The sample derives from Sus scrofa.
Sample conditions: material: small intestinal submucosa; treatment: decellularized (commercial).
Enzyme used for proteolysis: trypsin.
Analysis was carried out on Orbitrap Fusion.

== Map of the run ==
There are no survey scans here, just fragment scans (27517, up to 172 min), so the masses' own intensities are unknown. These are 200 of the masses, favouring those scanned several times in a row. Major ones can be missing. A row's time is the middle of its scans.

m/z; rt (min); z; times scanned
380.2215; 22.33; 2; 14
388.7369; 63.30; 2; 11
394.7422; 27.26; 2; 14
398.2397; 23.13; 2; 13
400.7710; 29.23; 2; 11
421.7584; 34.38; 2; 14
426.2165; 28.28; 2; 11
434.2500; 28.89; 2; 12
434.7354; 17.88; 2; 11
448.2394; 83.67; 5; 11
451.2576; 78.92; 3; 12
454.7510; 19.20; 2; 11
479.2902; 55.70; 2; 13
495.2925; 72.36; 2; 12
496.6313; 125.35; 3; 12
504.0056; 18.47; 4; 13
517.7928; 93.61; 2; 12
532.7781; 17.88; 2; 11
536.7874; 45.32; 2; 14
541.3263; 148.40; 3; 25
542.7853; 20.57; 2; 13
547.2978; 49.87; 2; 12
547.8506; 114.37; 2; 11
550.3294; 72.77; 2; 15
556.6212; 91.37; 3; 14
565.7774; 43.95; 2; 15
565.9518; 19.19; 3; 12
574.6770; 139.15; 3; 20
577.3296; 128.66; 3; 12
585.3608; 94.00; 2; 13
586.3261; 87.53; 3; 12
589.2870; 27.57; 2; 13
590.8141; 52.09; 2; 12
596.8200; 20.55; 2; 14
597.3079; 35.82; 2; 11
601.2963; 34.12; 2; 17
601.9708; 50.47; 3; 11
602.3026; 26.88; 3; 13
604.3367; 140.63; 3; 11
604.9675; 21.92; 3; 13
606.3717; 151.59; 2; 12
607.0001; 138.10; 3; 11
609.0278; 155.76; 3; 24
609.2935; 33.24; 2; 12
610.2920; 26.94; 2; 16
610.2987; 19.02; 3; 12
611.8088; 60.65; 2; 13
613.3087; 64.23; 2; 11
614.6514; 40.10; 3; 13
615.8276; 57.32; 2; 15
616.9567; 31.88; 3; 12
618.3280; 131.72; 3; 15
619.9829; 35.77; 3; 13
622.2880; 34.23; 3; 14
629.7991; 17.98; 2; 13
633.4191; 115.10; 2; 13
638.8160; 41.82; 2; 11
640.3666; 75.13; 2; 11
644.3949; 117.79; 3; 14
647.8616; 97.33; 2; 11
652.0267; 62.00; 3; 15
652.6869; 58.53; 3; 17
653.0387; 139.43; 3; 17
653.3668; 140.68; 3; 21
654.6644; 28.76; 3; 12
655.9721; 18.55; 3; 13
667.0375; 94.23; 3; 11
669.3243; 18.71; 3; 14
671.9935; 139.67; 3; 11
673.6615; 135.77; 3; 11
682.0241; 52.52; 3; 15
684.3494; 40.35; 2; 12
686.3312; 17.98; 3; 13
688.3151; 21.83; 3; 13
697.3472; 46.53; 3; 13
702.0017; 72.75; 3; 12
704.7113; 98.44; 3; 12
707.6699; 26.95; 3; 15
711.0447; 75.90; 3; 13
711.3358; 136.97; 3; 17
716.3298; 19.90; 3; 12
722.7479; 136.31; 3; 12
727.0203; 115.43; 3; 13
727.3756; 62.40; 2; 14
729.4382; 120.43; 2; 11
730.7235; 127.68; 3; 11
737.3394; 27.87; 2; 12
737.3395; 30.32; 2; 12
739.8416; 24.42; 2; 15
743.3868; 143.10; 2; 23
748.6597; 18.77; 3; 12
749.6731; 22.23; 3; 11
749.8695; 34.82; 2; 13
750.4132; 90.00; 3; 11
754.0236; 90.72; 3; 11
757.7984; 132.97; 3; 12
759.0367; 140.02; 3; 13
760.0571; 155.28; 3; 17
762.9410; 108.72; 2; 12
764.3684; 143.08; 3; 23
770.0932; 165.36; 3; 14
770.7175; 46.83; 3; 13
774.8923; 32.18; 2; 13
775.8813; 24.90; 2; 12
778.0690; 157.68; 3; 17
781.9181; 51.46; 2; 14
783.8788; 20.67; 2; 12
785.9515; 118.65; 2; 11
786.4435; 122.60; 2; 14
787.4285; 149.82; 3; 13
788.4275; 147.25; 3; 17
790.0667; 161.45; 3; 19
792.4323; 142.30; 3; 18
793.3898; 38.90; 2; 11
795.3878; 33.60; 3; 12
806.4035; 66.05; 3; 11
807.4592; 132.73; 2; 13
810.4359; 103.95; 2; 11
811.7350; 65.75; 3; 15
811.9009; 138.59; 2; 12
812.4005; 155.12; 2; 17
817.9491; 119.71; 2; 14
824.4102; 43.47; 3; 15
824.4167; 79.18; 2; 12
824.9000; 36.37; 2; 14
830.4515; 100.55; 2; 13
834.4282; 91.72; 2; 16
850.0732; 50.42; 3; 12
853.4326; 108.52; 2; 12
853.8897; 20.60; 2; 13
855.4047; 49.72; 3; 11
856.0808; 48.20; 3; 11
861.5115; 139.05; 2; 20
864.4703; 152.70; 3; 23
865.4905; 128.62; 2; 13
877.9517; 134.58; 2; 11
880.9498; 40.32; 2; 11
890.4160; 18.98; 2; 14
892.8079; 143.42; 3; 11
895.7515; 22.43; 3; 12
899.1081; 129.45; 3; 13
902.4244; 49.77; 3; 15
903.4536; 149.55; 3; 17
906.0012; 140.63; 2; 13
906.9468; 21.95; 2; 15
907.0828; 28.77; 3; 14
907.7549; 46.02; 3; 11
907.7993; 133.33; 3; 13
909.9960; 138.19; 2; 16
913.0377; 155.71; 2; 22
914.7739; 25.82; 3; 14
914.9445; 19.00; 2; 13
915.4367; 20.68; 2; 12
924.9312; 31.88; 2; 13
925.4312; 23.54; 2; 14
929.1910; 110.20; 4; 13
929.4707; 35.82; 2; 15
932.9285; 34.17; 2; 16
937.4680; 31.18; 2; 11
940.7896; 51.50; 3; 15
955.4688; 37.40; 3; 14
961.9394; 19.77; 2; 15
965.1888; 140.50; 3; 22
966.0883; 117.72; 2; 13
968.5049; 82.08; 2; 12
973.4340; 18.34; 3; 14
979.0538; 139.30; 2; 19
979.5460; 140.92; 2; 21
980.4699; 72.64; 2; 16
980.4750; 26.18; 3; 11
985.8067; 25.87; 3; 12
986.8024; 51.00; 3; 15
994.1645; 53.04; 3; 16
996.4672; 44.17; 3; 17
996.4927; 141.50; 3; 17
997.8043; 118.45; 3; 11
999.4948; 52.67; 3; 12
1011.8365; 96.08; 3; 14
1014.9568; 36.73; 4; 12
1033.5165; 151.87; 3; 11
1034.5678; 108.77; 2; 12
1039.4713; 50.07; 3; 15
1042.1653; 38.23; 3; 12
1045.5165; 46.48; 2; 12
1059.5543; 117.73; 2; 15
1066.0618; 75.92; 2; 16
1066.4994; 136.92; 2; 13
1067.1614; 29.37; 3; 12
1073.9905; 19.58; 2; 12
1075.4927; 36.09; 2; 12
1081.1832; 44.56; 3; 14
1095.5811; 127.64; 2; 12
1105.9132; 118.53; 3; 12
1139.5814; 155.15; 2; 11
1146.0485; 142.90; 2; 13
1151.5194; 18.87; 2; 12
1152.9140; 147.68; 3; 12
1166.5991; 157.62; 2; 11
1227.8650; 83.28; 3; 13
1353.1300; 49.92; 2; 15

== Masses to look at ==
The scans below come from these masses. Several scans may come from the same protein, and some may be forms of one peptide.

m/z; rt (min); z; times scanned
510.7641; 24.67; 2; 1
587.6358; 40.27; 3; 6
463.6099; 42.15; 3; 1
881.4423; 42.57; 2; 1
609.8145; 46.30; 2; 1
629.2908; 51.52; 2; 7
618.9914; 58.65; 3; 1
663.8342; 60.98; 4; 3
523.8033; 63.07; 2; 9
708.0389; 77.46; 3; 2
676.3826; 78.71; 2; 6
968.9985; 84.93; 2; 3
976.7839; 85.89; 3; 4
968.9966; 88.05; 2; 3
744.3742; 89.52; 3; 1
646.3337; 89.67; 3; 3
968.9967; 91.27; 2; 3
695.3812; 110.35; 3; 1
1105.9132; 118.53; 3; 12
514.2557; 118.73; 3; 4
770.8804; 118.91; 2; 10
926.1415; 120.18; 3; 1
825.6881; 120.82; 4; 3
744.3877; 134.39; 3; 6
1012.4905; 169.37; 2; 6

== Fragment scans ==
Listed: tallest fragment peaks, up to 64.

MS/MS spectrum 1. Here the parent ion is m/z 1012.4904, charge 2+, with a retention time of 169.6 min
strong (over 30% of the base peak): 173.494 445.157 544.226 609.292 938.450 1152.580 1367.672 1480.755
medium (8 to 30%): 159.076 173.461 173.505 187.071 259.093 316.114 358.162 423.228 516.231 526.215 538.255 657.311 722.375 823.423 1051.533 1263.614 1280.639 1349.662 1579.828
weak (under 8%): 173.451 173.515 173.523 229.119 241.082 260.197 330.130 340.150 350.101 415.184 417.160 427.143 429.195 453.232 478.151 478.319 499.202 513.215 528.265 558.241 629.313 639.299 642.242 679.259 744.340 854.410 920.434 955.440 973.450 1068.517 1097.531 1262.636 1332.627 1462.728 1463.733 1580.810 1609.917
Assignments: y(2)+ +IK = 260.20; y(3)+ +M(diox) = 423.23; y(4)+ +D = 538.26; y(5)+ +A = 609.29; y(6)+ +I = 722.38; y(7)+ +T = 823.42; y(8)+ +D = 938.45; y(9)+ +I = 1051.53; y(10)+ +T = 1152.58; y(11)+ +Q = 1280.64; y(12)+ +S = 1367.67; y(13)+ +I = 1480.76; y(14)+ +V = 1579.83; b(2)+ +DA = 187.07; b(3)+ +E = 316.11; b(4)+ +E = 445.16; b(5)+ +V = 544.23; b(6)+ +I = 657.31; b(7)+ +S = 744.34; b(9)+ +QT = 973.45; y(8)-H2O+ = 920.43; y(11)-H2O+ = 1262.64; y(11)-NH3+ = 1263.61; y(12)-H2O+ = 1349.66; y(13)-NH3+ = 1463.73; b(4)-H2O+ = 427.14; b(5)-H2O+ = 526.22; b(6)-H2O+ = 639.30; b(9)-H2O+ = 955.44; b(10)-H2O+ = 1068.52; a(2)+ = 159.08; a(4)+ = 417.16; a(5)+ = 516.23; a(6)+ = 629.31; EV internal = 229.12; EE-H2O internal = 241.08; EE internal = 259.09; AEE internal = 330.13; EEV-H2O internal = 340.15; ADM(diox) internal = 350.10; EEV internal = 358.16; AEEV internal = 429.20
Rank 1: DAEEVISQTIDTIADM(diox)IK
Est. probability: 90%
Other candidates: n/a

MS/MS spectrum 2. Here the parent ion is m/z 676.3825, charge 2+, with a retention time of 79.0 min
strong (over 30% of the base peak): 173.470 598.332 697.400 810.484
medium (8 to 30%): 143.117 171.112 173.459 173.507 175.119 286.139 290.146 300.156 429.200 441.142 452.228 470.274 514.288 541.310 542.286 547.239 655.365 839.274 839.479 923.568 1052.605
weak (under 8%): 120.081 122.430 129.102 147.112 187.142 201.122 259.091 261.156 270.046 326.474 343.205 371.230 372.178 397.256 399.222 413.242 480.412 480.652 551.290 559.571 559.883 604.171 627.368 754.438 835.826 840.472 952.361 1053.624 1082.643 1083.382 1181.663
Assignments: y(1)+ +K = 147.11; y(3)+ +HL = 397.26; y(5)+ +GS = 541.31; y(6)+ +G = 598.33; y(7)+ +V = 697.40; y(8)+ +L = 810.48; y(9)+ +L = 923.57; y(10)+ +E = 1052.61; y(11)+ +E = 1181.66; b(2)+ +GL = 171.11; b(3)+ +E = 300.16; b(4)+ +E = 429.20; b(5)+ +L = 542.29; b(6)+ +L = 655.37; b(7)+ +V = 754.44; y(1)-H2O+ = 129.10; a(2)+ = 143.12; a(5)+ = 514.29; a(6)+ = 627.37; EE internal = 259.09; LEE internal = 372.18
Rank 1: GLEELLVGGSHLK
Est. probability: 99%
Other candidates: n/a

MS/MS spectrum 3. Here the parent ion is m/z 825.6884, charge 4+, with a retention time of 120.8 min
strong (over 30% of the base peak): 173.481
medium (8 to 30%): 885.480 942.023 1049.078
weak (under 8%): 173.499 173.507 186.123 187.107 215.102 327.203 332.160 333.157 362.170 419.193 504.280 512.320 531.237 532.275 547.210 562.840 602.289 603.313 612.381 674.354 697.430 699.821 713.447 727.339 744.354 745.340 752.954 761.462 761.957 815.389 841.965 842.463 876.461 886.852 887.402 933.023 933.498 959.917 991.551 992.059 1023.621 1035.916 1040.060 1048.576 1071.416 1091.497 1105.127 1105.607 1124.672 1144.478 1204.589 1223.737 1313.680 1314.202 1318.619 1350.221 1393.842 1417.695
Assignments: y(7)+ = 713.45; y(10)+ +PGR = 1023.62; y(10)++ = 512.32; y(11)+ +T = 1124.67; y(11)++ = 562.84; y(12)+ +V = 1223.74; y(12)++ = 612.38; y(14)+ +GL = 1393.84; y(14)++ = 697.43; y(15)++ +Q = 761.46; y(16)++ +C(cm) = 841.97; y(17)++ +S = 885.48; y(18)++ +I = 942.02; y(19)++ +V = 991.55; y(20)++ +N = 1048.58; y(21)++ +L = 1105.13; y(25)++ = 1313.68; b(2)+ +DV = 215.10; b(3)+ +F = 362.17; b(4)+ +G = 419.19; b(5)+ +L = 532.28; b(6)+ +A = 603.31; b(7)+ +A = 674.35; b(11)+ = 1091.50; b(12)+ +L = 1204.59; b(13)+ +N = 1318.62; b(14)+ +V = 1417.70; y(15)-NH3++ = 752.95; y(17)-H2O++ = 876.46; y(18)-H2O++ = 933.02; y(18)-NH3++ = 933.50; y(20)-NH3++ = 1040.06; a(2)+ = 187.11; a(5)+ = 504.28; LNV internal = 327.20; y(15)++ 13C = 761.96; y(16)++ 13C = 842.46; y(19)++ 13C = 992.06; y(20)++ 13C = 1049.08
Rank 1: DVFGLAASSDQLNVISC(cm)QGLVTPGRPGISLVK
Est. probability: 99%
Other candidates: n/a

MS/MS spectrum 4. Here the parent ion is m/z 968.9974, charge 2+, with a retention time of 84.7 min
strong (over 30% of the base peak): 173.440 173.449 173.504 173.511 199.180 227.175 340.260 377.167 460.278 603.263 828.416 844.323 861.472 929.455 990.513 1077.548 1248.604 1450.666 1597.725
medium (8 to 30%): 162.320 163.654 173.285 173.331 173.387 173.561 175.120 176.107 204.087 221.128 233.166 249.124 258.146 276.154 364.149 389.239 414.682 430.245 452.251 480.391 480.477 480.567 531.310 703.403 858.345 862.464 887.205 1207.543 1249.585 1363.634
Assignments: y(2)+ +EK = 276.15; y(3)+ +I = 389.24; y(4)+ +A = 460.28; y(5)+ +A = 531.31; y(7)+ +TA = 703.40; y(9)+ +GT = 861.47; y(10)+ +Q(deam) = 990.51; y(11)+ +S = 1077.55; y(13)+ +GN = 1248.60; y(14)+ +D = 1363.63; y(15)+ +S = 1450.67; y(16)+ +F = 1597.73; b(2)+ +LL = 227.18; b(3)+ +L = 340.26; y(2)-H2O+ = 258.15; a(2)+ = 199.18
Rank 1: LLLFSDGNSQ(deam)GTTAAAIEK
Est. probability: 98%
Other candidates: n/a

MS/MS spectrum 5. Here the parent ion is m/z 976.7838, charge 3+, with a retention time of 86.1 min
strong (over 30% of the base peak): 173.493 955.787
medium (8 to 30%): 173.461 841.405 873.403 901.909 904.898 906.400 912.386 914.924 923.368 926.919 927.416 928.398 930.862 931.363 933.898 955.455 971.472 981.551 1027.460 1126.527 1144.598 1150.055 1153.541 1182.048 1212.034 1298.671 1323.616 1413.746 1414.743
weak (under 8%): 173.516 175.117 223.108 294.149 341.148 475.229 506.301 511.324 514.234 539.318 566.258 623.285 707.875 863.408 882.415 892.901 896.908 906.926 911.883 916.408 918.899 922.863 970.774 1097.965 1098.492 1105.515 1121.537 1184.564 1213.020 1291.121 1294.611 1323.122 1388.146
Assignments: y(2)+ +M(ox)K = 294.15; y(4)+ +IV = 506.30; y(15)++ = 873.40; y(16)++ +G = 901.91; y(21)++ = 1153.54; y(22)++ +G = 1182.05; y(24)++ +PQ = 1294.61; y(25)++ +G = 1323.12; y(25)+++ = 882.42; b(4)+ = 341.15; b(6)+ +PQ = 566.26; b(7)+ +G = 623.29; b(11)+ = 1027.46; b(11)++ = 514.23; b(12)+ +V = 1126.53; b(22)++ = 1097.97; b(24)++ +LD = 1212.03; y(15)-CH4SO++ = 841.41; y(16)-H2O++ = 892.90; y(21)-CH4SO++ = 1121.54; y(22)-CH4SO++ = 1150.06; y(25)-CH4SO++ = 1291.12; p-CH4SO+++ = 955.46; p-H2O+++ = 970.77; p-CH4SO+++ 13C = 955.79; y(25)++ 13C = 1323.62
Rank 1: GPEGPQGPP(ox)GHVGPP(ox)GPDEC(cm)EILDIVM(ox)K
Est. probability: 30%
Other candidates: n/a

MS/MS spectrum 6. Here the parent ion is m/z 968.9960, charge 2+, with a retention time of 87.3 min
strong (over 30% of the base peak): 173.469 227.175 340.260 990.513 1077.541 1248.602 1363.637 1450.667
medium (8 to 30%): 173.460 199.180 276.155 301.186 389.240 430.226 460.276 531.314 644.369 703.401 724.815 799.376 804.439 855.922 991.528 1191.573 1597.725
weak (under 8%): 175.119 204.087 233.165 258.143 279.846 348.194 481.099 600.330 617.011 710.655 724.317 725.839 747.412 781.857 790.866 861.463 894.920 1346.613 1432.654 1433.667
The same precursor as scan 4, but 3 min later. The peaks in common include scan 4's y(7)+, y(9)+, y(10)+, y(11)+, y(13)+, y(14)+, y(15)+ and y(16)+.
Assignments: y(2)+ +EK = 276.16; y(3)+ +I = 389.24; y(4)+ +A = 460.28; y(5)+ +A = 531.31; y(7)+ +TA = 703.40; y(8)+ +T = 804.44; y(9)+ +G = 861.46; y(10)+ +Q(deam) = 990.51; y(11)+ +S = 1077.54; y(12)+ +N = 1191.57; y(13)+ +G = 1248.60; y(14)+ +D = 1363.64; y(15)+ +S = 1450.67; y(15)++ = 725.84; y(16)+ +F = 1597.73; y(16)++ = 799.38; y(17)++ +L = 855.92; b(2)+ +LL = 227.18; b(3)+ +L = 340.26; y(2)-H2O+ = 258.14; y(14)-NH3+ = 1346.61; y(15)-H2O+ = 1432.65; y(16)-NH3++ = 790.87; a(2)+ = 199.18; LFS internal = 348.19; y(15)-H2O+ 13C = 1433.67
Rank 1: LLLFSDGNSQ(deam)GTTAAAIEK
Est. probability: 98%
Other candidates: n/a

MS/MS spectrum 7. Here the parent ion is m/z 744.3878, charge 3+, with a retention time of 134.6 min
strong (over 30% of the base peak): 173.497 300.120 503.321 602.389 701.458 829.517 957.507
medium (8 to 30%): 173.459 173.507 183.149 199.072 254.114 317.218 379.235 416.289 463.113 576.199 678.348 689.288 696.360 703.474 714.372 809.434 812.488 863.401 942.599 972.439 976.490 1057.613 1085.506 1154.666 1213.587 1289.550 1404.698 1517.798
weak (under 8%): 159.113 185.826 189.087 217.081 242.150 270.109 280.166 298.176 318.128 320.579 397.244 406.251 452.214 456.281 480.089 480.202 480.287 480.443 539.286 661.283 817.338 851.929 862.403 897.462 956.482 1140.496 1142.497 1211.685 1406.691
Assignments: none made
Rank 1: no reliable match

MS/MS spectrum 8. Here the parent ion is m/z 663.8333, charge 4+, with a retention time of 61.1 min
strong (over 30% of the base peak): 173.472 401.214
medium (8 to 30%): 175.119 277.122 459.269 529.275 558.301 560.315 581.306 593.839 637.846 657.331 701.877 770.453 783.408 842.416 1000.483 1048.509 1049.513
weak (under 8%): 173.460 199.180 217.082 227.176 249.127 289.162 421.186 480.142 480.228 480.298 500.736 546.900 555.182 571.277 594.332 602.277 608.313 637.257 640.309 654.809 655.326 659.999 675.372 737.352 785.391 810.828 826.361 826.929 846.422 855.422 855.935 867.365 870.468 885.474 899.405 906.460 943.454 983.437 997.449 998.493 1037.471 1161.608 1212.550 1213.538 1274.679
Assignments: y(1)+ +R = 175.12; y(3)+ +PE = 401.21; y(4)+ +Q = 529.28; y(5)+ +Q = 657.33; y(6)+ +Q = 785.39; y(7)+ +G = 842.42; y(8)+ +T = 943.45; y(9)+ +G = 1000.48; b(2)+ +TD = 217.08; b(6)+ = 637.26; b(11)+ = 1161.61; b(11)++ = 581.31; b(12)+ +L = 1274.68; b(12)++ = 637.85; b(13)++ +Q = 701.88; b(14)++ +Y = 783.41; b(15)++ +S = 826.93; b(19)++ = 998.49; y(5)-NH3+ = 640.31; y(13)-H2O++ = 737.35; b(16)-H2O++ = 846.42; DPAH internal = 421.19
Rank 1: TDPAHDVRVAVLQYSGTGQQQPER
Est. probability: 99%
Other candidates: n/a

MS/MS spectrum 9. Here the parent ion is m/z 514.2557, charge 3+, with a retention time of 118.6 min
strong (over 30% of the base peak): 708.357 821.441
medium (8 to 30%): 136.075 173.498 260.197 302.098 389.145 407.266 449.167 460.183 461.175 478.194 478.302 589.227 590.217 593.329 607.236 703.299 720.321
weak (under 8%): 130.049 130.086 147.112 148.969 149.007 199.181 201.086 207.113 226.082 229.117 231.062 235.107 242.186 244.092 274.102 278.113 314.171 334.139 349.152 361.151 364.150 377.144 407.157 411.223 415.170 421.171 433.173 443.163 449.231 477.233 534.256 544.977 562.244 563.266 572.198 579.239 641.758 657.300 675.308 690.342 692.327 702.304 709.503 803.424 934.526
Assignments: y(1)+ +K = 147.11; y(2)+ +L = 260.20; y(3)+ +F = 407.27; y(4)+ +A = 478.30; y(5)+ +D = 593.33; y(6)+ +D = 708.36; y(7)+ +L = 821.44; y(7)++ = 411.22; y(8)+ +L = 934.53; b(2)+ +EN = 244.09; b(3)+ +Y = 407.16; b(4)+ +A = 478.19; b(5)+ +E = 607.24; b(6)+ +L = 720.32; y(1)-NH3+ = 130.09; y(2)-H2O+ = 242.19; y(6)-H2O+ = 690.34; y(7)-H2O+ = 803.42; b(2)-H2O+ = 226.08; b(3)-H2O+ = 389.15; b(4)-H2O+ = 460.18; b(5)-H2O+ = 589.23; b(6)-H2O+ = 702.30; b(6)-NH3+ = 703.30; a(5)+ = 579.24; a(6)+ = 692.33; AE internal = 201.09; YA-CO internal = 207.11; LD internal = 229.12; DD internal = 231.06; YA internal = 235.11; NY internal = 278.11; DDA internal = 302.10; AEL internal = 314.17; DAF internal = 334.14; NYA internal = 349.15; YAE internal = 364.15; DDAF internal = 449.17; YAEL internal = 477.23; immonium Y = 136.08
Rank 1: ENYAELLDDAFLK
Est. probability: 99%
Other candidates: n/a

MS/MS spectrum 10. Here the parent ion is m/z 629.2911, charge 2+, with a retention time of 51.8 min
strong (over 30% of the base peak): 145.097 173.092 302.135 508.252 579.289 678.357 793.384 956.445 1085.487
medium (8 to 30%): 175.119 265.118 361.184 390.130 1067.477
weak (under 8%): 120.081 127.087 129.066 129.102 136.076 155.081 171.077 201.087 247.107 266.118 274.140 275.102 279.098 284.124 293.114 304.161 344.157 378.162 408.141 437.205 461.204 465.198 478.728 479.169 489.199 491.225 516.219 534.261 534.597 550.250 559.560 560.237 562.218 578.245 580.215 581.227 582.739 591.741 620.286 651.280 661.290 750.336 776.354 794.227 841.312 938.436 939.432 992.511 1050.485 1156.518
Assignments: y(1)+ +R = 175.12; y(2)+ +E = 304.16; y(3)+ +G = 361.18; y(4)+ +F = 508.25; y(5)+ +A = 579.29; y(6)+ +V = 678.36; y(7)+ +D = 793.38; y(8)+ +Y = 956.45; y(8)++ = 478.73; y(9)+ +E = 1085.49; y(10)+ +A = 1156.52; b(2)+ +TA = 173.09; b(3)+ +E = 302.14; b(4)+ +Y = 465.20; b(7)+ +DVA = 750.34; y(3)-NH3+ = 344.16; y(4)-NH3+ = 491.23; y(7)-NH3+ = 776.35; y(8)-H2O+ = 938.44; y(9)-H2O+ = 1067.48; b(2)-H2O+ = 155.08; b(3)-H2O+ = 284.12; b(5)-H2O+ = 562.22; a(2)+ = 145.10; a(3)+ = 274.14; a(4)+ = 437.21; p-H2O++ = 620.29; AE internal = 201.09; EY-CO internal = 265.12; EY-H2O internal = 275.10; YD internal = 279.10; EY internal = 293.11; EYD-H2O internal = 390.13; EYD internal = 408.14; immonium F = 120.08; immonium Y = 136.08; y(8)-H2O+ 13C = 939.43
Rank 1: TAEYDVAFGER
Est. probability: 99%
Other candidates: n/a

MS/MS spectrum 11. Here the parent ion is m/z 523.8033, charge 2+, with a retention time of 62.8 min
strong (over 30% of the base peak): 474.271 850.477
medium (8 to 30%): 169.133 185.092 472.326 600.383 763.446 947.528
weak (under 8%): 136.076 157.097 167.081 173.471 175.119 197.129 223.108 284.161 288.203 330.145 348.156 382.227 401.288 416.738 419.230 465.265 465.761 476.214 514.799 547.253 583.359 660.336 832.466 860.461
Assignments: y(1)+ +R = 175.12; y(2)+ +L = 288.20; y(3)+ +L = 401.29; y(4)+ +A = 472.33; y(5)+ +Q = 600.38; y(6)+ +Y = 763.45; y(6)++ = 382.23; y(7)+ +S = 850.48; y(8)+ +P = 947.53; y(8)++ = 474.27; b(2)+ +VP = 197.13; b(3)+ +S = 284.16; y(5)-NH3+ = 583.36; y(7)-H2O+ = 832.47; y(7)-H2O++ = 416.74; y(8)-H2O++ = 465.27; y(8)-NH3++ = 465.76; a(2)+ = 169.13; p-H2O++ = 514.80; PS-CO internal = 157.10; PS-H2O internal = 167.08; PS internal = 185.09; PSY-H2O internal = 330.15; PSY internal = 348.16; PSYQ internal = 476.21; PSYQA internal = 547.25; PSYQAL internal = 660.34; immonium Y = 136.08
Rank 1: VPSYQALLR
Est. probability: 99%
Other candidates: n/a

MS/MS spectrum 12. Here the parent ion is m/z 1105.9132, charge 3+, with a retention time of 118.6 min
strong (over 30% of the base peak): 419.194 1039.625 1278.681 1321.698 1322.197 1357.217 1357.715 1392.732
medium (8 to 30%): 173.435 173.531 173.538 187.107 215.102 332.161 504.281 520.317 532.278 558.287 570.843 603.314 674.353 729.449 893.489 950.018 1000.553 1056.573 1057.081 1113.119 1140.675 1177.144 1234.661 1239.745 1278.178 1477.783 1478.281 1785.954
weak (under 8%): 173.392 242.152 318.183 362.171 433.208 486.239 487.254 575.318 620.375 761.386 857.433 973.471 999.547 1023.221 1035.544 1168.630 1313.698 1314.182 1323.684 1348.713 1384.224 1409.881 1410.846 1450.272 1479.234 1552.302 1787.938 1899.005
Against scan 3, the neutral mass is about 15.99 Da heavier. The peaks in common include scan 3's b(2)+, b(3)+, b(4)+, b(5)+, b(6)+ and b(7)+. Moved by the same mass, divided by the ion's charge: scan 3's y(7)+ to 729.45, y(10)+ to 1039.63, y(10)++ to 520.32, y(11)+ to 1140.68, y(11)++ to 570.84.
Assignments: y(7)+ = 729.45; y(10)+ +PGR = 1039.63; y(10)++ = 520.32; y(11)+ +T = 1140.68; y(11)++ = 570.84; y(12)+ +V = 1239.75; y(12)++ = 620.38; y(17)+ = 1785.95; y(17)++ = 893.49; y(18)++ +I = 950.02; y(19)++ +V = 999.55; y(20)++ +N = 1056.57; y(21)++ +L = 1113.12; y(22)++ +Q = 1177.14; y(23)++ +D = 1234.66; y(24)++ +S = 1278.18; y(25)++ +S = 1321.70; y(26)++ +A = 1357.22; y(27)++ +A = 1392.73; y(29)++ +GL = 1477.78; b(2)+ +DV = 215.10; b(3)+ +F = 362.17; b(4)+ +G = 419.19; b(5)+ +L = 532.28; b(6)+ +A = 603.31; b(7)+ +A = 674.35; b(8)+ +S = 761.39; b(29)++ = 1479.23; y(22)-NH3++ = 1168.63; y(26)-NH3++ = 1348.71; y(27)-NH3++ = 1384.22; a(2)+ = 187.11; a(5)+ = 504.28; a(6)+ = 575.32; QL internal = 242.15; FGL internal = 318.18; y(20)++ 13C = 1057.08; y(24)++ 13C = 1278.68; y(25)++ 13C = 1322.20; y(26)++ 13C = 1357.72; y(29)++ 13C = 1478.28
Rank 1: DVFGLAASSDQLNVISC(cm)QGLVTPGRP(ox)GISLVK
Est. probability: 65%
Other candidates: n/a

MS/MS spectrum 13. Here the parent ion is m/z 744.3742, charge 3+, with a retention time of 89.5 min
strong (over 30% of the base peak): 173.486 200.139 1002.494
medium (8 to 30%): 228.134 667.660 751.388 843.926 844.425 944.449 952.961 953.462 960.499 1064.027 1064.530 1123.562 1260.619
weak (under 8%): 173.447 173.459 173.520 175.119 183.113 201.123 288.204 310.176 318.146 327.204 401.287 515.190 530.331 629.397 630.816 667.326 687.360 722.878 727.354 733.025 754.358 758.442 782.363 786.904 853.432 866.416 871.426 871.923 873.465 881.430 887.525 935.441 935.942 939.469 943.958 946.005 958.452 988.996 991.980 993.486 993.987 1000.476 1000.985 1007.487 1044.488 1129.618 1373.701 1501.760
Assignments: y(1)+ +R = 175.12; y(2)+ +I = 288.20; y(3)+ +I = 401.29; y(4)+ +E = 530.33; y(5)+ +V = 629.40; y(6)+ +E = 758.44; y(7)+ +D = 873.47; y(8)+ +S = 960.50; y(9)+ +Y = 1123.56; y(10)+ +H = 1260.62; y(10)++ = 630.82; y(11)+ +L = 1373.70; y(11)++ = 687.36; y(12)++ +A = 722.88; y(13)+ +G = 1501.76; y(13)++ = 751.39; y(14)++ +A = 786.90; y(15)++ +N = 843.93; y(16)++ +W(diox) = 952.96; y(17)++ +V = 1002.49; b(2)+ +NL = 228.13; b(3)+ +V = 327.20; y(16)-H2O++ = 943.96; y(16)-NH3++ = 944.45; y(17)-H2O++ = 993.49; y(17)-NH3++ = 993.99; b(3)-NH3+ = 310.18; a(2)+ = 200.14; VW(diox) internal = 318.15; y(15)++ 13C = 844.43; y(16)++ 13C = 953.46
Rank 1: NLVW(diox)NAGALHYSDEVEIIR
Est. probability: 90%
Other candidates: n/a

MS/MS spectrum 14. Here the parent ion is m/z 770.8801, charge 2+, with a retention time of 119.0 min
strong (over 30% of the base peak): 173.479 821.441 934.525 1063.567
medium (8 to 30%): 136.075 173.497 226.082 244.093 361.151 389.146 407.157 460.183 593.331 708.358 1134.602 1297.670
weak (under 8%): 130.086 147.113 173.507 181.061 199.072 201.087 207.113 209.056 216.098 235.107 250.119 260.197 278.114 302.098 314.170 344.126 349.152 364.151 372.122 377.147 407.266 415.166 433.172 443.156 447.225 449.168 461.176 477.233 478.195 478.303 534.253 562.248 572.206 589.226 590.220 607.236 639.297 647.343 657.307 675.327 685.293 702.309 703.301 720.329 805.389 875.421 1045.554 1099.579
Same neutral mass as scan 9, in a different charge state and at about the same time. Shared peaks include that scan's y(1)+, y(2)+, y(3)+, y(4)+, y(5)+, y(6)+, y(7)+ and y(8)+.
Assignments: y(1)+ +K = 147.11; y(2)+ +L = 260.20; y(3)+ +F = 407.27; y(4)+ +A = 478.30; y(5)+ +D = 593.33; y(6)+ +D = 708.36; y(7)+ +L = 821.44; y(8)+ +L = 934.53; y(9)+ +E = 1063.57; y(10)+ +A = 1134.60; y(11)+ +Y = 1297.67; b(2)+ +EN = 244.09; b(3)+ +Y = 407.16; b(4)+ +A = 478.20; b(5)+ +E = 607.24; y(1)-NH3+ = 130.09; y(9)-H2O+ = 1045.55; b(2)-H2O+ = 226.08; b(3)-H2O+ = 389.15; b(4)-H2O+ = 460.18; b(5)-H2O+ = 589.23; b(6)-H2O+ = 702.31; b(6)-NH3+ = 703.30; a(2)+ = 216.10; AE internal = 201.09; YA-CO internal = 207.11; YA internal = 235.11; NY-CO internal = 250.12; NY internal = 278.11; DDA internal = 302.10; AEL internal = 314.17; NYA internal = 349.15; YAE internal = 364.15; DAFL internal = 447.23; DDAF internal = 449.17; YAEL internal = 477.23; immonium Y = 136.08
Rank 1: ENYAELLDDAFLK
Est. probability: 99%
Other candidates: n/a

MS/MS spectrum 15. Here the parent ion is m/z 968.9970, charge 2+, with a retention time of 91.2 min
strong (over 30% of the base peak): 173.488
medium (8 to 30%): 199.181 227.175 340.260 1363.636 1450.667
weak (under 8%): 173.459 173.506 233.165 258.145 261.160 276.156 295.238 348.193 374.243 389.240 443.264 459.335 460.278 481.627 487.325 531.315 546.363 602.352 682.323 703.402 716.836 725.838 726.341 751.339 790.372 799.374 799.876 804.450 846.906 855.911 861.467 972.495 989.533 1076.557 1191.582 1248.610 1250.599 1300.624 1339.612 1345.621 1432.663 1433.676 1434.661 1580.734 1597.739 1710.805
The same precursor as scan 4, but 6 min later. A modification may sit on another residue here, which would move the fragments between the two sites. The peaks in common include that scan's y(4)+, y(5)+, y(7)+, y(9)+, y(13)+, y(14)+, y(15)+ and y(16)+.
Assignments: y(2)+ +EK = 276.16; y(3)+ +I = 389.24; y(4)+ +A = 460.28; y(5)+ +A = 531.32; y(6)+ +A = 602.35; y(7)+ +T = 703.40; y(8)+ +T = 804.45; y(9)+ +G = 861.47; y(10)+ +Q = 989.53; y(11)+ +S = 1076.56; y(12)+ +N(deam) = 1191.58; y(13)+ +G = 1248.61; y(14)+ +D = 1363.64; y(14)++ = 682.32; y(15)+ +S = 1450.67; y(15)++ = 725.84; y(16)+ +F = 1597.74; y(16)++ = 799.37; y(17)+ +L = 1710.81; y(17)++ = 855.91; b(2)+ +LL = 227.18; b(3)+ +L = 340.26; b(4)+ +F = 487.33; y(2)-H2O+ = 258.15; y(10)-NH3+ = 972.50; y(14)-H2O+ = 1345.62; y(15)-H2O+ = 1432.66; y(15)-H2O++ = 716.84; y(16)-H2O++ = 790.37; y(17)-H2O++ = 846.91; a(2)+ = 199.18; a(4)+ = 459.34; LF-CO internal = 233.17; LF internal = 261.16; LFS internal = 348.19; LLF internal = 374.24; y(15)++ 13C = 726.34; y(16)++ 13C = 799.88; y(15)-H2O+ 13C = 1433.68
Rank 1: LLLFSDGN(deam)SQGTTAAAIEK
Est. probability: 99%
Other candidates: n/a

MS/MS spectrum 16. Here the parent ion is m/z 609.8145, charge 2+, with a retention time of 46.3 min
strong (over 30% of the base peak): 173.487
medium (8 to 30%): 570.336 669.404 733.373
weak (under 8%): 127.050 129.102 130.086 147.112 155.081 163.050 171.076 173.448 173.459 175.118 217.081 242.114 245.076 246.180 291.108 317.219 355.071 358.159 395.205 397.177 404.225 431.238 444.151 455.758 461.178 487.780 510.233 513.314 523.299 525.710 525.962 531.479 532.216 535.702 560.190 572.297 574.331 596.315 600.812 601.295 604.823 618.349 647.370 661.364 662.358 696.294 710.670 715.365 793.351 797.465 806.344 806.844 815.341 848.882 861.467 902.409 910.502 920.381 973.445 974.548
Assignments: none made
Rank 1: no peptide assigned

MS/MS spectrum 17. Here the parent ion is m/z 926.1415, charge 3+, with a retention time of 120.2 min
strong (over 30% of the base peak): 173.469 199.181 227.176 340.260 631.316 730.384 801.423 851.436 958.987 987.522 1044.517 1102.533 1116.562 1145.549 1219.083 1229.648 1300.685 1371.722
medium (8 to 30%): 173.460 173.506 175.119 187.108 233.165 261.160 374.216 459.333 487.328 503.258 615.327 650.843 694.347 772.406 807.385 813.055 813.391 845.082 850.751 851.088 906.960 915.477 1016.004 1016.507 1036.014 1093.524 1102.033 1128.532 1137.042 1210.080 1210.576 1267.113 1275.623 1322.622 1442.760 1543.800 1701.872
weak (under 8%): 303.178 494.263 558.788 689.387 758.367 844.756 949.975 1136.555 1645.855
Compared with scan 15, this peptide measures about 839.42 Da heavier. Recurring here: that scan's b(2)+, b(3)+ and b(4)+. Moved by the same mass, divided by the ion's charge: scan 15's y(14)++ to 1102.03 (y(21)++ here), y(15)++ to 1145.55 (y(22)++ here), y(16)++ to 1219.08 (y(23)++ here), y(17)++ to 1275.62 (y(24)++ here).
Assignments: y(1)+ +R = 175.12; y(2)+ +Q = 303.18; y(3)+ +A = 374.22; y(4)+ +E = 503.26; y(5)+ +Q = 631.32; y(6)+ +V = 730.38; y(7)+ +A = 801.42; y(8)+ +K(cm) = 987.52; y(8)++ = 494.26; y(9)+ +E = 1116.56; y(9)++ = 558.79; y(10)+ +I = 1229.65; y(10)++ = 615.33; y(11)+ +A = 1300.69; y(11)++ = 650.84; y(12)+ +A = 1371.72; y(13)+ +A = 1442.76; y(14)+ +T = 1543.80; y(14)++ = 772.41; y(16)+ +GT = 1701.87; y(16)++ = 851.44; y(17)++ +Q = 915.48; y(18)++ +S = 958.99; y(19)++ +N = 1016.00; y(20)++ +G = 1044.52; y(21)++ +D = 1102.03; y(22)++ +S = 1145.55; y(23)++ +F = 1219.08; y(23)+++ = 813.06; y(24)++ +L = 1275.62; y(24)+++ = 850.75; b(2)+ +LL = 227.18; b(3)+ +L = 340.26; b(4)+ +F = 487.33; b(6)+ +SD = 689.39; y(17)-NH3++ = 906.96; y(18)-H2O++ = 949.98; y(20)-NH3++ = 1036.01; y(21)-NH3++ = 1093.52; y(22)-NH3++ = 1137.04; y(23)-H2O++ = 1210.08; y(23)-NH3++ = 1210.58; y(24)-NH3++ = 1267.11; a(2)+ = 199.18; a(4)+ = 459.33; LF-CO internal = 233.17; LF internal = 261.16; y(23)+++ 13C = 813.39; y(24)+++ 13C = 851.09; y(19)++ 13C = 1016.51; y(21)++ 13C = 1102.53
Rank 1: LLLFSDGNSQGTTAAAIEK(cm)AVQEAQR
Est. probability: 75%
Other candidates: n/a

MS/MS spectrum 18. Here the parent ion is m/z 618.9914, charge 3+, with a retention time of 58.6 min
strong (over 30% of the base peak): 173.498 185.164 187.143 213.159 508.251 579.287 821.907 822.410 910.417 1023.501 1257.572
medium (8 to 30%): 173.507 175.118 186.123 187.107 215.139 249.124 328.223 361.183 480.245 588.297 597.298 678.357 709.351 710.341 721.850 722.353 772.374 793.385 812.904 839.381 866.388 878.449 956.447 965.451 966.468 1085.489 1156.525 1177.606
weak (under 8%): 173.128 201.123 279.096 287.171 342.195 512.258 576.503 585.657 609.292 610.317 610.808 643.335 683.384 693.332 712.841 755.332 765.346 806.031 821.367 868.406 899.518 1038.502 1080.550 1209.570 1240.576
Against scan 10, this peptide measures about 597.38 Da heavier. Recurring here: scan 10's y(3)+, y(4)+, y(5)+, y(6)+, y(7)+, y(8)+, y(9)+ and y(10)+. Moved by the same mass: that scan's b(3)+ to 899.52 (b(9)+ here).
Assignments: y(1)+ +R = 175.12; y(3)+ +GE = 361.18; y(4)+ +F = 508.25; y(5)+ +A = 579.29; y(6)+ +V = 678.36; y(7)+ +D = 793.39; y(8)+ +Y = 956.45; y(9)+ +E = 1085.49; y(10)+ +A = 1156.53; y(11)+ +T = 1257.57; y(12)++ +K = 693.33; y(13)++ +G = 721.85; y(14)++ +T = 772.37; y(15)++ +V = 821.91; y(16)++ +L = 878.45; b(2)+ +VL = 213.16; b(9)+ = 899.52; b(11)+ +YD = 1177.61; y(13)-H2O++ = 712.84; y(15)-H2O++ = 812.90; a(2)+ = 185.16; VT-CO internal = 173.13; GK internal = 186.12; VT internal = 201.12; YD internal = 279.10; TGK internal = 287.17; y(13)++ 13C = 722.35; y(15)++ 13C = 822.41
Rank 1: VLVTGKTAEYDVAFGER
Est. probability: 99%
Other candidates: n/a

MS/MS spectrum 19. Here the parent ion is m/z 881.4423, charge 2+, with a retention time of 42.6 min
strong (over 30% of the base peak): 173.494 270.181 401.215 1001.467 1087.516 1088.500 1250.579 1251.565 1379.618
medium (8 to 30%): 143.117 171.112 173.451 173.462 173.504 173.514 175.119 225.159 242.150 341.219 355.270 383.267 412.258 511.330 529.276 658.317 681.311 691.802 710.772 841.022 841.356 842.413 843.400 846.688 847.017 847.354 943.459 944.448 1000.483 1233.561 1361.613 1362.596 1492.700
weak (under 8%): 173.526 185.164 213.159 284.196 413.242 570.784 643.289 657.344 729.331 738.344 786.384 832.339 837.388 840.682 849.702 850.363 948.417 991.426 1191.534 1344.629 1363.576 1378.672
Compared with scan 8, the neutral mass is about 890.43 Da lighter. The peaks in common include that scan's y(1)+, y(3)+ and y(4)+.
Assignments: y(1)+ +R = 175.12; y(3)+ +PE = 401.22; y(4)+ +Q = 529.28; y(5)+ +Q(deam) = 658.32; y(6)+ +Q = 786.38; y(7)+ +G = 843.40; y(8)+ +T = 944.45; y(9)+ +G = 1001.47; y(10)+ +S = 1088.50; y(11)+ +Y = 1251.57; y(12)+ +Q = 1379.62; y(13)+ +L = 1492.70; b(2)+ +VA = 171.11; b(3)+ +V = 270.18; b(4)+ +L = 383.27; b(5)+ +Q = 511.33; y(11)-H2O+ = 1233.56; y(12)-H2O+ = 1361.61; y(12)-NH3+ = 1362.60; y(12)-H2O++ = 681.31; y(13)-NH3++ = 738.34; b(13)-NH3+ = 1344.63; a(2)+ = 143.12; a(4)+ = 355.27; VL-CO internal = 185.16; VL internal = 213.16; LQ internal = 242.15; AVL internal = 284.20; VLQ internal = 341.22; AVLQ internal = 412.26
Rank 1: VAVLQYSGTGQQ(deam)QPER
Est. probability: 75%
Other candidates: VAVLQYSGTGQ(deam)QQPER (confidence 15%); VAVLQYSGTGQQQ(deam)PER (confidence 5%)

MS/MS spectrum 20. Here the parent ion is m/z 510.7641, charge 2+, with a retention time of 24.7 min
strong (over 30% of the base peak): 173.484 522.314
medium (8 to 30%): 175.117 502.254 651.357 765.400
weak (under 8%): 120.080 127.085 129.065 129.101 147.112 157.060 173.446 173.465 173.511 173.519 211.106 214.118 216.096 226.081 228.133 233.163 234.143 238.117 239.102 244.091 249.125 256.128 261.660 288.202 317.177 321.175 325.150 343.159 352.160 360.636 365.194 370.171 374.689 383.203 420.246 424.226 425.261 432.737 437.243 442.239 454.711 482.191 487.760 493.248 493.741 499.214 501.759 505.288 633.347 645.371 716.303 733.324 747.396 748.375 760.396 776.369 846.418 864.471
Assignments: y(1)+ +R = 175.12; y(2)+ +I = 288.20; y(3)+ +H = 425.26; y(4)+ +P = 522.31; y(4)++ = 261.66; y(5)+ +E = 651.36; y(6)+ +N = 765.40; y(6)++ = 383.20; y(7)+ +V = 864.47; y(7)++ = 432.74; b(1)+ +(fo)-Q = 157.06; b(2)+ +V = 256.13; b(3)+ +N = 370.17; b(4)+ +E = 499.21; b(6)+ +PH = 733.32; b(7)+ +I = 846.42; y(4)-NH3+ = 505.29; y(5)-H2O+ = 633.35; y(5)-H2O++ = 317.18; y(6)-H2O+ = 747.40; y(6)-NH3+ = 748.38; y(6)-NH3++ = 374.69; y(7)-NH3++ = 424.23; b(2)-H2O+ = 238.12; b(2)-NH3+ = 239.10; b(3)-H2O+ = 352.16; b(4)-NH3+ = 482.19; b(6)-NH3+ = 716.30; a(1)+ = 129.07; a(2)+ = 228.13; p-H2O++ = 501.76; p-NH3++ = 502.25; VN internal = 214.12; NE-CO internal = 216.10; NE-H2O internal = 226.08; NE internal = 244.09; VNE-H2O internal = 325.15; VNE internal = 343.16
Rank 1: (fo)-QVNEPHIR
Est. probability: 85%
Other candidates: n/a

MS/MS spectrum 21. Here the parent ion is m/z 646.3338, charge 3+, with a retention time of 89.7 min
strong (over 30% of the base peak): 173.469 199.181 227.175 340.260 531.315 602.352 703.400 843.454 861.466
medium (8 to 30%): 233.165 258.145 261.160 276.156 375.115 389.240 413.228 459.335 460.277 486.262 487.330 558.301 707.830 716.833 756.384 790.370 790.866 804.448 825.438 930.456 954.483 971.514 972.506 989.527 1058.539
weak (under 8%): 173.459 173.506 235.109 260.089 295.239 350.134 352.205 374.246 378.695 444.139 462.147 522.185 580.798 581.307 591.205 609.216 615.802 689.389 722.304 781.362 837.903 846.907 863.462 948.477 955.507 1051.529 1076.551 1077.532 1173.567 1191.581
Same neutral mass as scan 15, in a different charge state. Recurring here: scan 15's y(5)+, y(6)+, y(7)+, y(8)+, y(9)+, y(10)+, y(11)+ and y(12)+.
Assignments: y(2)+ +EK = 276.16; y(3)+ +I = 389.24; y(4)+ +A = 460.28; y(5)+ +A = 531.32; y(6)+ +A = 602.35; y(7)+ +T = 703.40; y(7)++ = 352.21; y(8)+ +T = 804.45; y(9)+ +G = 861.47; y(10)+ +Q = 989.53; y(11)+ +S = 1076.55; y(12)+ +N(deam) = 1191.58; b(2)+ +LL = 227.18; b(3)+ +L = 340.26; b(4)+ +F = 487.33; b(6)+ +SD = 689.39; b(9)+ +GN(deam)S = 948.48; y(2)-H2O+ = 258.15; y(9)-H2O+ = 843.45; y(10)-H2O+ = 971.51; y(10)-NH3+ = 972.51; y(10)-H2O++ = 486.26; y(12)-H2O+ = 1173.57; y(13)-H2O++ = 615.80; y(15)-H2O++ = 716.83; y(16)-H2O++ = 790.37; y(16)-NH3++ = 790.87; y(17)-H2O++ = 846.91; b(9)-H2O+ = 930.46; a(2)+ = 199.18; a(4)+ = 459.34; LF-CO internal = 233.17; FS internal = 235.11; SDG internal = 260.09; LF internal = 261.16; FSD internal = 350.13; LLF internal = 374.25; SDGN(deam) internal = 375.12
Rank 1: LLLFSDGN(deam)SQGTTAAAIEK
Est. probability: 95%
Other candidates: n/a

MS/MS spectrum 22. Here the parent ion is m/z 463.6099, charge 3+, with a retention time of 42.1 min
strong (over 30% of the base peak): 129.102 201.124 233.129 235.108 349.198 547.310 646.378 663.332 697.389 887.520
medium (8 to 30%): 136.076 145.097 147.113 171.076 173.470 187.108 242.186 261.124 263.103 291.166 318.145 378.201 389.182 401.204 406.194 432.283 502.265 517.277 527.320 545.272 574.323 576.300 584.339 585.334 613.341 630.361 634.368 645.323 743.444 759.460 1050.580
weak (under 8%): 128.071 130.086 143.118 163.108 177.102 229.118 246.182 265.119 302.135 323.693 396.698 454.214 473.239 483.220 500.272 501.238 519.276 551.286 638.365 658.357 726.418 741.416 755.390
Assignments: y(1)+ +K = 147.11; y(2)+ +V = 246.18; y(3)+ +K(cm) = 432.28; y(4)+ +D = 547.31; y(5)+ +V = 646.38; y(5)++ = 323.69; y(6)+ +L = 759.46; y(8)+ +GA = 887.52; y(9)+ +Y = 1050.58; y(10)++ +P = 574.32; y(11)++ +K = 638.37; b(2)+ +LK = 242.19; b(6)+ = 630.36; b(7)+ +L = 743.44; y(1)-H2O+ = 129.10; y(1)-NH3+ = 130.09; y(9)-NH3++ = 517.28; b(6)-NH3+ = 613.34; b(7)-NH3+ = 726.42; PYG internal = 318.15; PYGA internal = 389.18; VDK(cm) internal = 401.20; VDK(cm)V internal = 500.27; PYGAL internal = 502.27; immonium Y = 136.08
Rank 1: LKPYGALVDK(cm)VK
Est. probability: 75%
Other candidates: n/a

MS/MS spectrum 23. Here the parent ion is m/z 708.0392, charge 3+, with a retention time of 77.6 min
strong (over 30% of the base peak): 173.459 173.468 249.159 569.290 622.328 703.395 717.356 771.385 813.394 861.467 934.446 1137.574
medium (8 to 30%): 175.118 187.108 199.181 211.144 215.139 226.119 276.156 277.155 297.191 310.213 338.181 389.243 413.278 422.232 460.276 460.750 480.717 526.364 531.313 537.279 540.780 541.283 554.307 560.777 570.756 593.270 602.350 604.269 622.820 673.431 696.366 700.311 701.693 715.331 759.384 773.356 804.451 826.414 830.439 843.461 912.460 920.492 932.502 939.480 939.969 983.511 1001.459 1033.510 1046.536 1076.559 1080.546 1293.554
Against scan 4, the neutral mass is about 185.12 Da heavier. The peaks in common include that scan's y(2)+, y(3)+, y(4)+, y(5)+, y(7)+ and y(9)+.
Assignments: y(2)+ +EK = 276.16; y(3)+ +I = 389.24; y(4)+ +A = 460.28; y(5)+ +A = 531.31; y(6)+ +A = 602.35; y(7)+ +T = 703.40; y(8)+ +T = 804.45; y(9)+ +G = 861.47; y(11)+ +SQ = 1076.56; b(3)+ +K(cm)LL = 413.28; b(4)+ +L = 526.36; b(5)+ +F = 673.43; b(8)+ +SDG = 932.50; b(9)+ +N = 1046.54; y(9)-H2O+ = 843.46; y(9)-H2O++ = 422.23; b(11)-H2O++ = 622.33; b(11)-NH3++ = 622.82
Rank 1: K(cm)LLLFSDGNSQGTTAAAIEK
Est. probability: 75%
Other candidates: n/a

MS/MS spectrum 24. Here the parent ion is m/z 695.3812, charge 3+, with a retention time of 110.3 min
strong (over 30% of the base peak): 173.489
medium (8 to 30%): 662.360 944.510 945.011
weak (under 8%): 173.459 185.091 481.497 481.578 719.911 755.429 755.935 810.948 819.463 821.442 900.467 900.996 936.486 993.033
Assignments: y(7)+ = 900.47; y(12)++ = 719.91; y(13)++ +A = 755.43; y(14)++ +Q = 819.46; y(15)++ +Y = 901.00; y(16)++ +S = 944.51; y(17)++ +P = 993.03; y(17)+++ = 662.36; y(14)-NH3++ = 810.95; y(13)++ 13C = 755.94; y(16)++ 13C = 945.01
Rank 1: VPSYQALLRGVFYQTVSR
Est. probability: 90%
Other candidates: n/a

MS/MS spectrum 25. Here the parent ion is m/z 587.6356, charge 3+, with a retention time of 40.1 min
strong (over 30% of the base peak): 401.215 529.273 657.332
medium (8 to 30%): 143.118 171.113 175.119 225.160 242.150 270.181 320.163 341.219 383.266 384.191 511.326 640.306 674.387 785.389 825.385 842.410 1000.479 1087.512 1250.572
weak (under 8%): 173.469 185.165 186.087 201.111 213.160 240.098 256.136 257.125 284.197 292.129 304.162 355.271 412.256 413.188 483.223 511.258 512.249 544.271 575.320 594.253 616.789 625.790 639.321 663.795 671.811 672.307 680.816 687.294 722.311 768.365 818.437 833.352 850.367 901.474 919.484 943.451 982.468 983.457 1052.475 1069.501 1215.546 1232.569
Against scan 8, the neutral mass is about 891.42 Da lighter. Shared peaks include that scan's y(1)+, y(3)+, y(4)+, y(5)+, y(6)+, y(7)+, y(8)+ and y(9)+. Shifted by that mass: scan 8's b(11)+ to 270.18 (b(3)+ here), b(12)+ to 383.27 (b(4)+ here).
Assignments: y(1)+ +R = 175.12; y(2)+ +E = 304.16; y(3)+ +P = 401.22; y(3)++ = 201.11; y(4)+ +Q = 529.27; y(5)+ +Q = 657.33; y(6)+ +Q = 785.39; y(7)+ +G = 842.41; y(8)+ +T = 943.45; y(9)+ +G = 1000.48; y(10)+ +S = 1087.51; y(11)+ +Y = 1250.57; y(11)++ = 625.79; b(2)+ +VA = 171.11; b(3)+ +V = 270.18; b(4)+ +L = 383.27; b(5)+ +Q = 511.33; b(6)+ +Y = 674.39; b(8)+ +SG = 818.44; b(9)+ +T = 919.48; y(3)-NH3+ = 384.19; y(4)-H2O+ = 511.26; y(4)-NH3+ = 512.25; y(4)-H2O++ = 256.14; y(5)-H2O+ = 639.32; y(5)-NH3+ = 640.31; y(5)-H2O++ = 320.16; y(6)-NH3+ = 768.37; y(7)-NH3+ = 825.39; y(9)-H2O+ = 982.47; y(9)-NH3+ = 983.46; y(10)-H2O+ = 1069.50; y(11)-H2O+ = 1232.57; y(11)-H2O++ = 616.79; y(12)-H2O++ = 680.82; b(9)-H2O+ = 901.47; a(2)+ = 143.12; a(4)+ = 355.27; VL-CO internal = 185.17; GQ internal = 186.09; VL internal = 213.16; LQ internal = 242.15; QQ internal = 257.13; AVL internal = 284.20; QY internal = 292.13; VLQ internal = 341.22; AVLQ internal = 412.26
Rank 1: VAVLQYSGTGQQQPER
Est. probability: 99%
Other candidates: n/a

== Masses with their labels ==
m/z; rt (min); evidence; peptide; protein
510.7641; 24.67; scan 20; (fo)-QVNEPHIR; Collagen alpha-1(VI) chain (A0A480QX91)
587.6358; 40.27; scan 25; VAVLQYSGTGQQQPER; Collagen alpha-1(VI) chain (A0A480QX91)
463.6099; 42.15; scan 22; LKPYGALVDK(cm)VK (uncertain); Collagen alpha-1(VI) chain (A0A480QX91), if the peptide is right
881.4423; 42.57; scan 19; VAVLQYSGTGQQ(deam)QPER (site uncertain); Collagen alpha-1(VI) chain (A0A480QX91)
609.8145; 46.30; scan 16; unknown; -
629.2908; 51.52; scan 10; TAEYDVAFGER; Collagen alpha-1(VI) chain (A0A480QX91)
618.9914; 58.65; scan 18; VLVTGKTAEYDVAFGER; Collagen alpha-1(VI) chain (A0A480QX91)
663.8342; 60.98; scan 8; TDPAHDVRVAVLQYSGTGQQQPER; Collagen alpha-1(VI) chain (A0A480QX91)
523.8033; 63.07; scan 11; VPSYQALLR; Collagen alpha-1(VI) chain (A0A480QX91)
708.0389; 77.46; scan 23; K(cm)LLLFSDGNSQGTTAAAIEK (uncertain); Collagen alpha-1(VI) chain (A0A480QX91), if the peptide is right
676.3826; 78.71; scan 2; GLEELLVGGSHLK; Collagen alpha-1(VI) chain (A0A480QX91)
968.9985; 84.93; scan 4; LLLFSDGNSQ(deam)GTTAAAIEK; Collagen alpha-1(VI) chain (A0A480QX91)
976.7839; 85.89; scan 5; GPEGPQGPP(ox)GHVGPP(ox)GPDEC(cm)EILDIVM(ox)K (only a guess); Collagen alpha-1(VI) chain (A0A480QX91), if the peptide is right
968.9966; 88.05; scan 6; LLLFSDGNSQ(deam)GTTAAAIEK; Collagen alpha-1(VI) chain (A0A480QX91)
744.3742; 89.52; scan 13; NLVW(diox)NAGALHYSDEVEIIR; Collagen alpha-1(VI) chain (A0A480QX91)
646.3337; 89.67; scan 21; LLLFSDGN(deam)SQGTTAAAIEK; Collagen alpha-1(VI) chain (A0A480QX91)
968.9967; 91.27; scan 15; LLLFSDGN(deam)SQGTTAAAIEK; Collagen alpha-1(VI) chain (A0A480QX91)
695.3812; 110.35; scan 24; VPSYQALLRGVFYQTVSR; Collagen alpha-1(VI) chain (A0A480QX91)
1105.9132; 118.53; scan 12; DVFGLAASSDQLNVISC(cm)QGLVTPGRP(ox)GISLVK (uncertain); Collagen alpha-1(VI) chain (A0A480QX91), if the peptide is right
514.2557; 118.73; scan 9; ENYAELLDDAFLK; Collagen alpha-1(VI) chain (A0A480QX91)
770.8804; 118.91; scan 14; ENYAELLDDAFLK; Collagen alpha-1(VI) chain (A0A480QX91)
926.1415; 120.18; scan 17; LLLFSDGNSQGTTAAAIEK(cm)AVQEAQR (uncertain); Collagen alpha-1(VI) chain (A0A480QX91), if the peptide is right
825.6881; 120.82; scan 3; DVFGLAASSDQLNVISC(cm)QGLVTPGRPGISLVK; Collagen alpha-1(VI) chain (A0A480QX91)
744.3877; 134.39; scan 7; unknown; -
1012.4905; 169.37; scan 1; DAEEVISQTIDTIADM(diox)IK; a variant or close relative of Collagen alpha-1(VI) chain (A0A480QX91)

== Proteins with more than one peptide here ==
- Scans 1, 2, 3, 4, 6, 8, 9, 10, 11, 13, 14, 15, 18, 19, 20, 21, 24 and 25: 13 peptides of Collagen alpha-1(VI) chain (A0A480QX91) or of its close relatives. Scans 5, 12, 17, 22 and 23 may belong here too.